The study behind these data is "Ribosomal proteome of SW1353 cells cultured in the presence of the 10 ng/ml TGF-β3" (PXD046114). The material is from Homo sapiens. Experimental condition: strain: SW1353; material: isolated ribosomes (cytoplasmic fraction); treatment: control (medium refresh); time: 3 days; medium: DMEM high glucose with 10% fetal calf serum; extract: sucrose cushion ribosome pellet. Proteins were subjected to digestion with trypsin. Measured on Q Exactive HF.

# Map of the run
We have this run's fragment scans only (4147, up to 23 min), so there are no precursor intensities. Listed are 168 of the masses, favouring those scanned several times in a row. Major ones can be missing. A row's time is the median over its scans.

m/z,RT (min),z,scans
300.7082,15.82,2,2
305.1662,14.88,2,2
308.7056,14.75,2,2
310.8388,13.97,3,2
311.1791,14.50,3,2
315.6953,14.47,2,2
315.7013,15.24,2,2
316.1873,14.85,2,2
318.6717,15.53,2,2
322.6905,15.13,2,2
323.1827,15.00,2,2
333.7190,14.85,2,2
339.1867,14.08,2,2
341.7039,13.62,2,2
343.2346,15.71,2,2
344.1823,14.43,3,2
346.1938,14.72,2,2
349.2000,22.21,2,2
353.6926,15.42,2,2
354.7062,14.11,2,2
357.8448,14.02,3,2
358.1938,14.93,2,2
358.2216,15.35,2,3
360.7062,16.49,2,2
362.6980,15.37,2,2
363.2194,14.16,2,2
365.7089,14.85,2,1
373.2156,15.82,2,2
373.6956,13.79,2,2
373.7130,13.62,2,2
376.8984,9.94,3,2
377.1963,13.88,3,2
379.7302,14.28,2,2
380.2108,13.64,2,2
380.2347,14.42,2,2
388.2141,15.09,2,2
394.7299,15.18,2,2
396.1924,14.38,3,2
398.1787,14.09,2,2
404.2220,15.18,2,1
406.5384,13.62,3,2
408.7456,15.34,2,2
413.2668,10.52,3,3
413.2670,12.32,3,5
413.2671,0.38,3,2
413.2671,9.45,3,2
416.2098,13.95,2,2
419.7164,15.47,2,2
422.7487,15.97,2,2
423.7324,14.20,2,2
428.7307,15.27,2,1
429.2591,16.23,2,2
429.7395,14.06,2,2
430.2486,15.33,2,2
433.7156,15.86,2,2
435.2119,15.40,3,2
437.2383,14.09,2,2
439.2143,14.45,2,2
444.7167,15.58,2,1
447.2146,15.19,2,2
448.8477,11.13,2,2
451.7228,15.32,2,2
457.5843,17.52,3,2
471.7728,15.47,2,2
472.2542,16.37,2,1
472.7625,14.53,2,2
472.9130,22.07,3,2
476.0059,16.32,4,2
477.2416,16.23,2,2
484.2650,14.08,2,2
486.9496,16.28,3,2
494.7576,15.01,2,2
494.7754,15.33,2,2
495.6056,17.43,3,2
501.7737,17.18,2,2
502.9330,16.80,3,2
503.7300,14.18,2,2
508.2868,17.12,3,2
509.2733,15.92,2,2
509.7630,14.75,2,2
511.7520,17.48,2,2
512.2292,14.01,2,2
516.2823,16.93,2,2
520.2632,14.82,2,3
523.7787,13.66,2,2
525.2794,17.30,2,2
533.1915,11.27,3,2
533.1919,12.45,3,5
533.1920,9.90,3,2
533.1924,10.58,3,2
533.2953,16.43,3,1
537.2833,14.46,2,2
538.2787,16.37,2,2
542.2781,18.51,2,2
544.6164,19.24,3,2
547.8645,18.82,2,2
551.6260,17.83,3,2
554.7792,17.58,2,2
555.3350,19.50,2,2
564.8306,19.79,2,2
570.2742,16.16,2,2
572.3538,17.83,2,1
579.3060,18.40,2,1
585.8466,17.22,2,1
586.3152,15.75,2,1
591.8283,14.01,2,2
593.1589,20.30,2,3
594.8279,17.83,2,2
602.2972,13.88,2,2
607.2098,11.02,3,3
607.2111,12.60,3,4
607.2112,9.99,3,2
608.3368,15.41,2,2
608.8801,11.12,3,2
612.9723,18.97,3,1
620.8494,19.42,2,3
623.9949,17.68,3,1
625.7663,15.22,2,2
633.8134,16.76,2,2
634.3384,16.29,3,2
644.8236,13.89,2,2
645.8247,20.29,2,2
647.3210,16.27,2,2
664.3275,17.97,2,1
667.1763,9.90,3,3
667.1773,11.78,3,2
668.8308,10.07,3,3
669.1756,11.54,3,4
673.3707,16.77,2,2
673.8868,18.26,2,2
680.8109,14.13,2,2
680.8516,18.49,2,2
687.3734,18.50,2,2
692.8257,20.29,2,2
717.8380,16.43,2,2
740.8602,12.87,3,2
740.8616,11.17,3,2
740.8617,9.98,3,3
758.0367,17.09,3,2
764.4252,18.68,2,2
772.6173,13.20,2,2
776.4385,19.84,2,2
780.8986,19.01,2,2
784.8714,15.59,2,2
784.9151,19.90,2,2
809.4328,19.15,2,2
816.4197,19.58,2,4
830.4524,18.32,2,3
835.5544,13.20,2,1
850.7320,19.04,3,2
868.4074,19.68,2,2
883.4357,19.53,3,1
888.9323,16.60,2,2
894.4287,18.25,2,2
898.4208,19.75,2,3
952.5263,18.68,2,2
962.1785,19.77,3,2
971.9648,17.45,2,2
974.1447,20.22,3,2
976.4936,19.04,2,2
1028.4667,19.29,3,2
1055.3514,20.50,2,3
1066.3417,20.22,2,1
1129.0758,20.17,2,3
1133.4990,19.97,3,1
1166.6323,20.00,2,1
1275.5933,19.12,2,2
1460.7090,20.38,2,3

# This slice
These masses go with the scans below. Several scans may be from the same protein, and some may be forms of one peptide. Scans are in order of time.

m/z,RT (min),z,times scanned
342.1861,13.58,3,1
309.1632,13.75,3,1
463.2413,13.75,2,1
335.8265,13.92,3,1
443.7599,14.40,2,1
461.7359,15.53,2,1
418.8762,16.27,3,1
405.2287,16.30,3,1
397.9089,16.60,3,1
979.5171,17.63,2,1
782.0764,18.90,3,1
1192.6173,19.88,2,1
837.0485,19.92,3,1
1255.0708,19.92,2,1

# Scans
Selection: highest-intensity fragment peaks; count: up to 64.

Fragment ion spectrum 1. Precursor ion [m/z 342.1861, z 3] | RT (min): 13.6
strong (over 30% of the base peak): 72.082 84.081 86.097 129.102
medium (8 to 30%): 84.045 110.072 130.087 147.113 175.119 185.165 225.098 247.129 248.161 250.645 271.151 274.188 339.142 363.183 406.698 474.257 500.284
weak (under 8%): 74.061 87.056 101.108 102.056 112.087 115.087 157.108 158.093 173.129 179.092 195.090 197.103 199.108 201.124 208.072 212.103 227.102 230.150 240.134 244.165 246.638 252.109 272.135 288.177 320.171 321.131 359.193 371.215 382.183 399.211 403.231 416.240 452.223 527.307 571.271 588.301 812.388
Matched peaks:
147.11	y1
74.06	y1^2+
248.16	y2
474.26	y4
588.30	y5
363.18	y6^2+
812.39	y7
406.70	y7^2+
129.10	y1-H2O
130.09	y1-NH3
230.15	y2-H2O
359.19	y3-H2O
571.27	y5-NH3
185.17	a2
173.13	int(IS-CO)
197.10	int(SH-CO)
199.11	int(PE-CO)
201.12	int(IS)
212.10	int(NP)
225.10	int(SH)
227.10	int(PE)
252.11	int(HN)
321.13	int(SHN-H2O)
339.14	int(SHN)
452.22	int(ISHN)
72.08	immonium V
84.05	immonium E-H2O
84.08	immonium K-NH3
86.10	immonium L/I
87.06	immonium N
101.11	immonium K
102.06	immonium E
110.07	immonium H
Best hit: VISHNPETK [99%]

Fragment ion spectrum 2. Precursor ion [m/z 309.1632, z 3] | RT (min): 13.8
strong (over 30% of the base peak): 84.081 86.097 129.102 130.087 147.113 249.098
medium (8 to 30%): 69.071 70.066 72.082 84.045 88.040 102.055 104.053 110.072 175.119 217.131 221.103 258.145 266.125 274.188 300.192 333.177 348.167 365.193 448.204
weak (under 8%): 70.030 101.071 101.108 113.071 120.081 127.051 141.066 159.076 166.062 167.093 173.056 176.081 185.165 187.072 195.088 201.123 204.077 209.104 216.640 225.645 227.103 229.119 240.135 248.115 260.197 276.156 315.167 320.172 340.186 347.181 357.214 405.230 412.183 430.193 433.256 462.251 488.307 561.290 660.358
Matched peaks:
147.11	y1
276.16	y2
333.18	y3
167.09	y3^2+
448.20	y4
561.29	y5
660.36	y6
266.13	b2
365.19	b3
129.10	y1-H2O
130.09	y1-NH3
258.15	y2-H2O
315.17	y3-H2O
430.19	y4-H2O
248.12	b2-H2O
249.10	b2-NH3
347.18	b3-H2O
348.17	b3-NH3
101.07	a1
159.08	int(GE-CO)
173.06	int(DG)
187.07	int(GE)
201.12	int(ID-CO)
229.12	int(ID)
72.08	immonium V
84.05	immonium E-H2O
84.08	immonium K-NH3
86.10	immonium L/I
88.04	immonium D
101.11	immonium K
102.06	immonium E
110.07	immonium H
Best hit: QHVIDGEK [99%]

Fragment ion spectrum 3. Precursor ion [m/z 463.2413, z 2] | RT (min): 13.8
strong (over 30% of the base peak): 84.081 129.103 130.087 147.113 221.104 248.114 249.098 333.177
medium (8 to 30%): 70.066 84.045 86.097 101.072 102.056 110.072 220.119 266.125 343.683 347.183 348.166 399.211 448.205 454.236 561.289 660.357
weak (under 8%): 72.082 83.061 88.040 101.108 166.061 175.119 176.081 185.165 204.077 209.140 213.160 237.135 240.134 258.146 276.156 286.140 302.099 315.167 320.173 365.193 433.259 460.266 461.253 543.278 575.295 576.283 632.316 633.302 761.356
The same neutral mass as scan 2, at another charge and at about the same time. The peaks in common include that scan's b2, b3, y1, y2, y3, y4, y5 and y6.
Matched peaks:
147.11	y1
276.16	y2
333.18	y3
448.21	y4
561.29	y5
660.36	y6
399.21	y7^2+
266.13	b2
365.19	b3
129.10	y1-H2O
130.09	y1-NH3
258.15	y2-H2O
315.17	y3-H2O
543.28	y5-H2O
248.11	b2-H2O
249.10	b2-NH3
347.18	b3-H2O
348.17	b3-NH3
460.27	b4-H2O
461.25	b4-NH3
575.30	b5-H2O
576.28	b5-NH3
632.32	b6-H2O
633.30	b6-NH3
761.36	b7-H2O
101.07	a1
454.24	parent-H2O^2+
185.17	int(VI-CO)
209.14	int(HV-CO)
213.16	int(VI)
237.14	int(HV)
286.14	int(IDG)
302.10	int(DGE)
72.08	immonium V
84.05	immonium E-H2O
84.08	immonium K-NH3
86.10	immonium L/I
88.04	immonium D
101.11	immonium K
102.06	immonium E
110.07	immonium H
Best hit: QHVIDGEK [99%]

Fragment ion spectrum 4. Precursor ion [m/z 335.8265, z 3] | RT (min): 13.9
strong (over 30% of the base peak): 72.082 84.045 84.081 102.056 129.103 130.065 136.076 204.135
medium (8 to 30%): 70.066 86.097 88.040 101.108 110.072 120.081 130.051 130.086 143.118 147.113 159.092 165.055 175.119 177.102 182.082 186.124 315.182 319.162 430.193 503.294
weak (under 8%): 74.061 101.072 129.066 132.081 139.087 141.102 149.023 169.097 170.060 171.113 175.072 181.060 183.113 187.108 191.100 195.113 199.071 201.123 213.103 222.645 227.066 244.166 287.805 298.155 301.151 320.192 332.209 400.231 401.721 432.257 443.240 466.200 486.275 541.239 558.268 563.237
Matched peaks:
147.11	y1
74.06	y1^2+
204.14	y2
319.16	y3
563.24	y5
315.18	b2
443.24	b3
558.27	b4
129.10	y1-H2O
130.09	y1-NH3
186.12	y2-H2O
187.11	y2-NH3
301.15	y3-H2O
430.19	y4-H2O
298.16	b2-NH3
541.24	b4-NH3
101.11	a1
84.05	immonium E-H2O
84.08	immonium K-NH3
88.04	immonium D
101.07	immonium Q
102.06	immonium E
159.09	immonium W
Best hit: KWQDEDGK [99%]

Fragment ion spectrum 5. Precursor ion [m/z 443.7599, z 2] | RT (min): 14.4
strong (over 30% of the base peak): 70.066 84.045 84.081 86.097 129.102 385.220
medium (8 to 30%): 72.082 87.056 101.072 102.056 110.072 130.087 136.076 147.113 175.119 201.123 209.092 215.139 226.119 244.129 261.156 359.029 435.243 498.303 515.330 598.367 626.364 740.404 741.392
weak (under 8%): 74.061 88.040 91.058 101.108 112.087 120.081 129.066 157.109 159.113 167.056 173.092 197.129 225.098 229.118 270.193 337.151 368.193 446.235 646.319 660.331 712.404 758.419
Matched peaks:
147.11	y1
261.16	y2
270.19	b2
385.22	b3
498.30	b4
626.36	b5
740.40	b6
129.10	y1-H2O
130.09	y1-NH3
244.13	y2-NH3
712.40	y6-H2O
368.19	b3-NH3
598.37	a5
435.24	parent-NH3^2+
84.05	immonium Q-NH3
84.08	immonium K-NH3
86.10	immonium L/I
87.06	immonium N
88.04	immonium D
101.07	immonium Q
101.11	immonium K
112.09	immonium R-NH3
Best hit: RLDIQNK [99%]

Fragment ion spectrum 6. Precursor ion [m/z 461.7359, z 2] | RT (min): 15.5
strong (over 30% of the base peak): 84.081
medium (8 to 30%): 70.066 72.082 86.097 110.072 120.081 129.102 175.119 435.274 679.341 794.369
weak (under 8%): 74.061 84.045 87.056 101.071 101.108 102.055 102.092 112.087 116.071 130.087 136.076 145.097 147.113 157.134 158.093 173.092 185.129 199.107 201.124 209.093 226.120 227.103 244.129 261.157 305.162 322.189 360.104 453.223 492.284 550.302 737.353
Matched peaks:
175.12	y1
322.19	y2
435.27	y3
550.30	y4
679.34	y5
794.37	y6
244.13	b2
158.09	y1-NH3
305.16	y2-NH3
226.12	b2-H2O
227.10	b2-NH3
101.11	a1
453.22	parent-NH3^2+
360.10	int(DED)
84.05	immonium E-H2O
84.08	immonium K-NH3
86.10	immonium L/I
102.06	immonium E
112.09	immonium R-NH3
120.08	immonium F
Best hit: KDEDLFR [99%]

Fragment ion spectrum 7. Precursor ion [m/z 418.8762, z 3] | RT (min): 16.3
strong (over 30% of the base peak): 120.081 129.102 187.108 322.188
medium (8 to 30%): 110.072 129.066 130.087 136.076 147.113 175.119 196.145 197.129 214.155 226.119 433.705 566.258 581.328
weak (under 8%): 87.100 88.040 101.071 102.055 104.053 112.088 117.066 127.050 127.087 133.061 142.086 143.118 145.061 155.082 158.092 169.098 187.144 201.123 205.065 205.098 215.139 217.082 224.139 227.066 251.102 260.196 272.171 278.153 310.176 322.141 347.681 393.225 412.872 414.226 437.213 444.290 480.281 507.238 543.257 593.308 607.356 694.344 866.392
Matched peaks:
175.12	y1
322.19	y2
437.21	y3
566.26	y4
694.34	y5
347.68	y5^2+
866.39	y7
433.71	y7^2+
507.24	y8^2+
158.09	y1-NH3
224.14	b2-H2O
543.26	b5-H2O
101.07	a1
214.16	a2
412.87	parent-H2O^3+
205.10	int(FG)
88.04	immonium D
102.06	immonium E
112.09	immonium R-NH3
120.08	immonium F
Best hit: QIFGDKEDFR [99%]

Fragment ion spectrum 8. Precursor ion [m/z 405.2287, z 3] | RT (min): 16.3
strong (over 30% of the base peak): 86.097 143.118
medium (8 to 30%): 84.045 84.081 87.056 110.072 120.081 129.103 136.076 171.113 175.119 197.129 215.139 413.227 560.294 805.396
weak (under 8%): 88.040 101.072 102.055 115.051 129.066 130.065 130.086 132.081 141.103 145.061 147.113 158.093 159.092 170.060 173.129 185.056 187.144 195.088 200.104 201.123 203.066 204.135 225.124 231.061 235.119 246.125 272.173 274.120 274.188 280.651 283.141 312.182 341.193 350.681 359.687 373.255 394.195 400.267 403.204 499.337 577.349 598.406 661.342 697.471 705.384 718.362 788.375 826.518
Matched peaks:
175.12	y1
272.17	y2
400.27	y3
499.34	y4
598.41	y5
697.47	y6
826.52	y7
115.05	b2
158.09	y1-NH3
87.06	a2
84.05	immonium E-H2O
84.08	immonium K-NH3
102.06	immonium E
159.09	immonium W
Best hit: GGSWEVVVKPR [90%]

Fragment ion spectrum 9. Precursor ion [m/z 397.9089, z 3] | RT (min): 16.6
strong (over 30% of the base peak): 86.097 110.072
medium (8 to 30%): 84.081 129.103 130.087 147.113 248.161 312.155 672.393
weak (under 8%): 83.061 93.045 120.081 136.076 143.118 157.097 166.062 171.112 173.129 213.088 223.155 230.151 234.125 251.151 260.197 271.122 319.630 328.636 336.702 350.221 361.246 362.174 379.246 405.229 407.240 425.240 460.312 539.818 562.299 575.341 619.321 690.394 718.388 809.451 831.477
Matched peaks:
147.11	y1
248.16	y2
361.25	y3
460.31	y4
575.34	y5
672.39	y6
336.70	y6^2+
809.45	y7
405.23	y7^2+
539.82	y10^2+
171.11	b2
831.48	b8
129.10	y1-H2O
130.09	y1-NH3
230.15	y2-H2O
407.24	b8-H2O^2+
143.12	a2
157.10	int(GV)
213.09	int(PD)
223.16	int(LH-CO)
251.15	int(LH)
312.16	int(PDV)
350.22	int(VLH)
425.24	int(PDVI)
84.08	immonium K-NH3
86.10	immonium L/I
110.07	immonium H
Best hit: LGVLHPDVITK [99%]

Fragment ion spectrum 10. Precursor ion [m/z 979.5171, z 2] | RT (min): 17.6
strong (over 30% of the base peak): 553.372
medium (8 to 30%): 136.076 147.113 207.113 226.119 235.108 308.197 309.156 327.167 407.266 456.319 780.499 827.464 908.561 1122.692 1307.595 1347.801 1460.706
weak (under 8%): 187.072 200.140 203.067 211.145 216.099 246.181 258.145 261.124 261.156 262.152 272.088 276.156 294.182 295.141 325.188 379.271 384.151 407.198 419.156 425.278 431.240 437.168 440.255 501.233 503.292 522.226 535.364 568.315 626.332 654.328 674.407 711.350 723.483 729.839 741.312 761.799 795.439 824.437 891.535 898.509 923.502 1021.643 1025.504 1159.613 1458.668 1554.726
Matched peaks:
147.11	y1
246.18	y2
456.32	y4
553.37	y5
723.48	y7
780.50	y8
908.56	y9
1021.64	y10
1122.69	y11
1347.80	y13
674.41	y13^2+
235.11	b2
437.17	b4
891.54	y9-NH3
419.16	b4-H2O
207.11	a2
203.07	int(SD)
211.15	int(LP)
226.12	int(PQ)
308.20	int(LPP)
309.16	int(PQT-H2O)
325.19	int(GGLP)
327.17	int(PQT)
407.27	int(PPLV)
Best hit: SFSDSSPQTIQGGLPPLVK [99%]

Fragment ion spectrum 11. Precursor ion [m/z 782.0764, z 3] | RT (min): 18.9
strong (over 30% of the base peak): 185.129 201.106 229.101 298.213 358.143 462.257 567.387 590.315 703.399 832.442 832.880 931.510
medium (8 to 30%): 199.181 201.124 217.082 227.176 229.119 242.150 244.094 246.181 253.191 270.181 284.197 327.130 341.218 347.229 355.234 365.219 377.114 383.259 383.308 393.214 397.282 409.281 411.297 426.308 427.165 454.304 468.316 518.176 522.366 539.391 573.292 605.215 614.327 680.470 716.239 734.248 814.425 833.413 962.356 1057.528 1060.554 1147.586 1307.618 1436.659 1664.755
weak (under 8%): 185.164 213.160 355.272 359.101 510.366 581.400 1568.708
Matched peaks:
246.18	y2
347.23	y3
462.26	y4
590.32	y5
703.40	y6
832.44	y7
931.51	y8
1060.55	y9
1147.59	y10
1307.62	y11
1436.66	y12
1664.76	y14
832.88	y14^2+
185.13	b2
298.21	b3
411.30	b4
510.37	b5
567.39	b6
680.47	b7
573.29	y5-NH3
814.43	y7-H2O
539.39	a6
185.16	int(IV-CO)
199.18	int(LL-CO)
201.11	int(PM-CO)
201.12	int(TV)
213.16	int(IV)
217.08	int(SE)
227.18	int(LL)
229.10	int(PM)
229.12	int(EV)
242.15	int(IQ)
244.09	int(QD)
270.18	int(IVG)
358.14	int(PME)
359.10	int(EC[+57.0215]S-H2O)
377.11	int(EC[+57.0215]S)
518.18	int(PMEC[+57.0215])
734.25	int(PMEC[+57.0215]SE)
Best hit: ALLIVGIPMEC[+57.0215]SEVEIQDTVK [99%]

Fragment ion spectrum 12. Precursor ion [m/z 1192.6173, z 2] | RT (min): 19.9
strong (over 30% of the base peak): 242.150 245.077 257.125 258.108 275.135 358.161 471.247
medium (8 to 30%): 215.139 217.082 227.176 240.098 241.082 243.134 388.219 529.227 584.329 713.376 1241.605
Matched peaks:
275.14	y2
388.22	y3
245.08	b2
358.16	b3
471.25	b4
584.33	b5
713.38	b6
257.13	y2-H2O
258.11	y2-NH3
217.08	a2
215.14	int(EL-CO)
227.18	int(LI)
242.15	int(IQ)
243.13	int(EL)
Best hit: DELILEGNDIELVSNSAALIQQ [90%]

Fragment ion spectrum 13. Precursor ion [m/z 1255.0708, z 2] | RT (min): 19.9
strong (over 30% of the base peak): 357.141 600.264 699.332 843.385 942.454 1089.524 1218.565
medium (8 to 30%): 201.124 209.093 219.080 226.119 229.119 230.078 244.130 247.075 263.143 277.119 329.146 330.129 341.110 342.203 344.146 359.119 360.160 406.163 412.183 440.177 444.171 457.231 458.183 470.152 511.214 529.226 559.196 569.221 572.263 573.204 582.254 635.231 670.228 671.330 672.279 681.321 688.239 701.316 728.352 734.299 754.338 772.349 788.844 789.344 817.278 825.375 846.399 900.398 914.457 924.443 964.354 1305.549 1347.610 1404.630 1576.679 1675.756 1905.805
Matched peaks:
263.14	y2
244.13	b2
600.26	b6
701.32	b7
772.35	b8
843.39	b9
942.45	b10
1089.52	b11
1218.57	b12
1347.61	b13
1404.63	b14
1576.68	b16
788.84	b16^2+
1675.76	b17
1905.81	b19
360.16	y3-H2O
226.12	b2-H2O
582.25	b6-H2O
754.34	b8-H2O
825.38	b9-H2O
924.44	b10-H2O
914.46	a10
201.12	int(DL-CO)
219.08	int(DM-CO)
229.12	int(DL)
230.08	int(GGD)
247.08	int(DM)
277.12	int(FE)
329.15	int(GGDV)
330.13	int(DVD)
342.20	int(DLL)
344.15	int(DDL)
357.14	int(PSGD)
359.12	int(EGGD)
406.16	int(FEE)
457.23	int(DDLL)
529.23	int(PSGDTA)
789.34	b16^2+ 13C
Best hit: DKPSGDTAAVFEEGGDVDDLLDMI [99%]

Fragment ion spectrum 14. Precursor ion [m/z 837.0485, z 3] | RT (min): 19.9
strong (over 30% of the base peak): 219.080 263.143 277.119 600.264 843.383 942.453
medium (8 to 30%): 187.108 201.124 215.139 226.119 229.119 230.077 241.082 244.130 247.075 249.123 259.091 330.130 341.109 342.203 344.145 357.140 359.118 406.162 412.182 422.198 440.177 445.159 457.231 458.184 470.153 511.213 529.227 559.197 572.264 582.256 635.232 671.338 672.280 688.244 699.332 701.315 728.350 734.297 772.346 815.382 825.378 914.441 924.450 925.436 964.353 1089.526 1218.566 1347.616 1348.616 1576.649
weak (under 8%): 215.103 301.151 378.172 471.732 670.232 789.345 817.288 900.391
Same neutral mass as scan 13, at another charge and at about the same time. Shared peaks include scan 13's b7, b8, b9, b10, b11, b12, b13 and y2.
Matched peaks:
263.14	y2
378.17	y3
244.13	b2
600.26	b6
701.32	b7
772.35	b8
843.38	b9
422.20	b9^2+
942.45	b10
471.73	b10^2+
1089.53	b11
1218.57	b12
1347.62	b13
226.12	b2-H2O
582.26	b6-H2O
825.38	b9-H2O
924.45	b10-H2O
925.44	b10-NH3
187.11	int(DV-CO)
201.12	int(DL-CO)
215.10	int(DV)
219.08	int(DM-CO)
229.12	int(DL)
230.08	int(GGD)
241.08	int(EE-H2O)
247.08	int(DM)
249.12	int(FE-CO)
259.09	int(EE)
277.12	int(FE)
330.13	int(DVD)
342.20	int(DLL)
344.15	int(DDL)
357.14	int(PSGD)
359.12	int(EGGD)
406.16	int(FEE)
445.16	int(DVDD)
457.23	int(DDLL)
529.23	int(PSGDTA)
1348.62	b13 13C
Best hit: DKPSGDTAAVFEEGGDVDDLLDMI [99%]

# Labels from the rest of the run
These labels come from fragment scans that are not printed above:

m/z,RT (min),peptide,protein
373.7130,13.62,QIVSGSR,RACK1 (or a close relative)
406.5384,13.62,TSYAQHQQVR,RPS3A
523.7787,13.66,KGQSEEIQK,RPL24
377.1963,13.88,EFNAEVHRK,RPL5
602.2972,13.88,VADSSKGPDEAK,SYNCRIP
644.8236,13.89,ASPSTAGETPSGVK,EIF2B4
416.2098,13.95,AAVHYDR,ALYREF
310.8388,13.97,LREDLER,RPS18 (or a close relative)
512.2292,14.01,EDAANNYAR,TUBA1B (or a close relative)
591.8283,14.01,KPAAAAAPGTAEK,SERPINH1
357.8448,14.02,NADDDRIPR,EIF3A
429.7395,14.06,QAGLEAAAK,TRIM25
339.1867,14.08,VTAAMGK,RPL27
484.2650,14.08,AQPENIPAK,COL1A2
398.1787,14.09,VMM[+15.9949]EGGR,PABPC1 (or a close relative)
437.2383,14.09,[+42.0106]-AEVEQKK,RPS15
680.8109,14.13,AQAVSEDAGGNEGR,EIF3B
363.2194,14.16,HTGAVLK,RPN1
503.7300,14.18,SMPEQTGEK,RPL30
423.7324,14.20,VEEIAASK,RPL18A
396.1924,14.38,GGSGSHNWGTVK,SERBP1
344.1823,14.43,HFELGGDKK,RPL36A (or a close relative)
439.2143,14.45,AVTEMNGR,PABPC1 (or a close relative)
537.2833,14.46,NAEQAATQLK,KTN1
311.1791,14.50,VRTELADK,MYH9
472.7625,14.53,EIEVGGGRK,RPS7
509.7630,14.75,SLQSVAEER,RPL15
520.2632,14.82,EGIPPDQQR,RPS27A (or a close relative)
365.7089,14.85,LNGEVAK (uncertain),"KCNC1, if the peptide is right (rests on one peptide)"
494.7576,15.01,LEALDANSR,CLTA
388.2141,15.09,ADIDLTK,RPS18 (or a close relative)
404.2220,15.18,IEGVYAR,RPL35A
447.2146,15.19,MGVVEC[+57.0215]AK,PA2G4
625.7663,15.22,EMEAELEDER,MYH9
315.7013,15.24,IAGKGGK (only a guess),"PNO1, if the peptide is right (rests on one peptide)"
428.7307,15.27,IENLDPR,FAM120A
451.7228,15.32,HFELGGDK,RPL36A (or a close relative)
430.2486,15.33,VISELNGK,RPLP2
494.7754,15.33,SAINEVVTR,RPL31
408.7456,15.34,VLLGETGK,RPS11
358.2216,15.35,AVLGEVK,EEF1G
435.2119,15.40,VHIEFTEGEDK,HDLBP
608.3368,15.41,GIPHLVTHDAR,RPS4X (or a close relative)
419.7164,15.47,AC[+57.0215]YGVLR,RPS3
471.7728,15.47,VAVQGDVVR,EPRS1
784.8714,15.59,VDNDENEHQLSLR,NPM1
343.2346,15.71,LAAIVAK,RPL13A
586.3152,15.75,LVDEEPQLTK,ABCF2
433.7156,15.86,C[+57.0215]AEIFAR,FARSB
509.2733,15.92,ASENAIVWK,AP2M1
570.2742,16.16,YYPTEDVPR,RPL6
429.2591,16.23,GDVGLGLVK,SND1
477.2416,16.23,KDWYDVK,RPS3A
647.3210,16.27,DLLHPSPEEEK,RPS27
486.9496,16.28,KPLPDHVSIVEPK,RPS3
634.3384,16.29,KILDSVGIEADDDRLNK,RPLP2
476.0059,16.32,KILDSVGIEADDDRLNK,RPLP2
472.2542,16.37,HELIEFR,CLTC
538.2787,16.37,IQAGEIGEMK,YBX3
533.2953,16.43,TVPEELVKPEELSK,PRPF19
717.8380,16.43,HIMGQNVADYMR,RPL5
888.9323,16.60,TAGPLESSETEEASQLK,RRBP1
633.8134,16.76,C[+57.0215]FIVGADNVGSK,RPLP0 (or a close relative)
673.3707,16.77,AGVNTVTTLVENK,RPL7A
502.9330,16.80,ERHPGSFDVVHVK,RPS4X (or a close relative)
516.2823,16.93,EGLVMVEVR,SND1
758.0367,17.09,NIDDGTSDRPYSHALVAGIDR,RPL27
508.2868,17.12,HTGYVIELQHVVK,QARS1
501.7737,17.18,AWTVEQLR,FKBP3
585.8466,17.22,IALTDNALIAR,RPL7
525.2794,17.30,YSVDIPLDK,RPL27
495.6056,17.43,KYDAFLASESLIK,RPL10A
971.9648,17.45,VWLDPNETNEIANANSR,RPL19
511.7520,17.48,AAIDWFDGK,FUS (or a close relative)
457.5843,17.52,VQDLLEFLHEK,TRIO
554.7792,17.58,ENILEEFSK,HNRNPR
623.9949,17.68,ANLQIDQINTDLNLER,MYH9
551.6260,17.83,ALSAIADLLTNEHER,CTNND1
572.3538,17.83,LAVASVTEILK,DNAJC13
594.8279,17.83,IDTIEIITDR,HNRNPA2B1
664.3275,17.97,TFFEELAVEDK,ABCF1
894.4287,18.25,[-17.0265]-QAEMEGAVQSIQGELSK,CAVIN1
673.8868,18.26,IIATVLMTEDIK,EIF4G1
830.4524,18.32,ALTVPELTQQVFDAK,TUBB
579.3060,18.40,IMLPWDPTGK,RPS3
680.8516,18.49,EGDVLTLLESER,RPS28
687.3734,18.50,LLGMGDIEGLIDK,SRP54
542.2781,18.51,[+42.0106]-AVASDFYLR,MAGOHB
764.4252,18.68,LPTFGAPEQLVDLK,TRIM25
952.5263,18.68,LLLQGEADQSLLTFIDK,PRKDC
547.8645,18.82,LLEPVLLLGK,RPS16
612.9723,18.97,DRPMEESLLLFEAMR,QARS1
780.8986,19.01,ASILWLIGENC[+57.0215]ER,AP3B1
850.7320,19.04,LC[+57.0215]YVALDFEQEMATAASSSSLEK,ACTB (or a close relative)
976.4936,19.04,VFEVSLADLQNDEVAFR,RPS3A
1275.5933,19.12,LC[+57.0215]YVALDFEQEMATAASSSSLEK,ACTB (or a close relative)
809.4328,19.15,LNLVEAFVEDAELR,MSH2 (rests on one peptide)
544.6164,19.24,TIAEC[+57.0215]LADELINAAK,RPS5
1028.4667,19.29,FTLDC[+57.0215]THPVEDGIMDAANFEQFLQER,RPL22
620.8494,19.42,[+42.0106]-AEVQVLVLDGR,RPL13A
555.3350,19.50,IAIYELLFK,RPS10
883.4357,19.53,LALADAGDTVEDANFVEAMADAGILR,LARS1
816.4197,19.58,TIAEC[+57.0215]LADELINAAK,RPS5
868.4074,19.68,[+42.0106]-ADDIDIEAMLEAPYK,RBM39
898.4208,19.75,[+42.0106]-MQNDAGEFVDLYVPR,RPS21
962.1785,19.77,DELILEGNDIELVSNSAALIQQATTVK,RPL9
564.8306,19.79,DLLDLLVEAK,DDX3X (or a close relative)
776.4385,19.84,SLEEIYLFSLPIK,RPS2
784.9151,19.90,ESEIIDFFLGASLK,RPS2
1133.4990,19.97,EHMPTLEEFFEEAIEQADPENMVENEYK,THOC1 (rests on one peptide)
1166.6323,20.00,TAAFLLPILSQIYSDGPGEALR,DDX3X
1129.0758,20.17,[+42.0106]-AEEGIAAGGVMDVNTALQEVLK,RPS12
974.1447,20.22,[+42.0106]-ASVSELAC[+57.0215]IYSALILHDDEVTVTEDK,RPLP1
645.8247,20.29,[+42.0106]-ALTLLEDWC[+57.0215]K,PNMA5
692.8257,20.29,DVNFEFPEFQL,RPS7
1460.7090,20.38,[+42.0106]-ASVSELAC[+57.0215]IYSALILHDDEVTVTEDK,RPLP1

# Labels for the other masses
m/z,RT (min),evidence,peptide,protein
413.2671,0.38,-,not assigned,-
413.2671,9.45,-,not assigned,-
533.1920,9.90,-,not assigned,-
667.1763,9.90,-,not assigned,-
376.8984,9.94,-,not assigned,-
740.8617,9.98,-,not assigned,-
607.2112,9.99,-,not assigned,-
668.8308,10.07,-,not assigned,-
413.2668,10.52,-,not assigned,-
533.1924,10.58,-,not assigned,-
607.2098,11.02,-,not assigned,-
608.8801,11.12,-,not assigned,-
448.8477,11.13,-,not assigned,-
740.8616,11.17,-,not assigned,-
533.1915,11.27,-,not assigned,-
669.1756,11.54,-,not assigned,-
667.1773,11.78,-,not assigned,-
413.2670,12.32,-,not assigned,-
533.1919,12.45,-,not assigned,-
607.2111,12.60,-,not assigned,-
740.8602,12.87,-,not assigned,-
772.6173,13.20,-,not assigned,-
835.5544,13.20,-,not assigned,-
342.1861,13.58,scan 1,VISHNPETK,RPL8
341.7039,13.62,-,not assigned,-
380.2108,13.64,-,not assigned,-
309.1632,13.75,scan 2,QHVIDGEK,PA2G4
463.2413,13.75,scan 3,QHVIDGEK,PA2G4
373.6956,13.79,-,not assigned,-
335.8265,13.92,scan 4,KWQDEDGK,RPL3
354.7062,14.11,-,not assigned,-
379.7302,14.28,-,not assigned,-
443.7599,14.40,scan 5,RLDIQNK,PURB
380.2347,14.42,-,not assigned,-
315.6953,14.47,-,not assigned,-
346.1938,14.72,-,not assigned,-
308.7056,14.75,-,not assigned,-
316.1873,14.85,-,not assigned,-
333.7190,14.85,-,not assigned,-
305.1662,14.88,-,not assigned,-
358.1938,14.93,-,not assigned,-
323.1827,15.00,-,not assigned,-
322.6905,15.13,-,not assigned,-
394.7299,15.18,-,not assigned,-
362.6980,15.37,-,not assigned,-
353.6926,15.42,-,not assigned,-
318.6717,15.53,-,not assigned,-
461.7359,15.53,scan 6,KDEDLFR,BANF1
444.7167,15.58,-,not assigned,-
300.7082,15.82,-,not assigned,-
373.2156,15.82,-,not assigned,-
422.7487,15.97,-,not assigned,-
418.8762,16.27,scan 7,QIFGDKEDFR,PNMA5
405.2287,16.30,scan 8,GGSWEVVVKPR,PNMA5
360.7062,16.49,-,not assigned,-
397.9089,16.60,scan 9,LGVLHPDVITK,FARSB
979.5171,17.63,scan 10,SFSDSSPQTIQGGLPPLVK,PNMA5
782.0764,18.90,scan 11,ALLIVGIPMEC[+57.0215]SEVEIQDTVK,PNMA5
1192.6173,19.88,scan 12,DELILEGNDIELVSNSAALIQQ,RPL9
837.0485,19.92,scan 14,DKPSGDTAAVFEEGGDVDDLLDMI,XRCC5
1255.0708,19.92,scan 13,DKPSGDTAAVFEEGGDVDDLLDMI,XRCC5
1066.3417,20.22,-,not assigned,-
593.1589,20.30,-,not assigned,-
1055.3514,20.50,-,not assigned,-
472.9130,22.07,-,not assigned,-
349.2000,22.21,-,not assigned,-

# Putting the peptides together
- Scans 7, 8, 10 and 11: 4 peptides of Paraneoplastic antigen-like protein 5 (PNMA5, Q96PV4). These scans cover residues 20-40, 86-96, 233-242 and 373-391 of its 448 residues.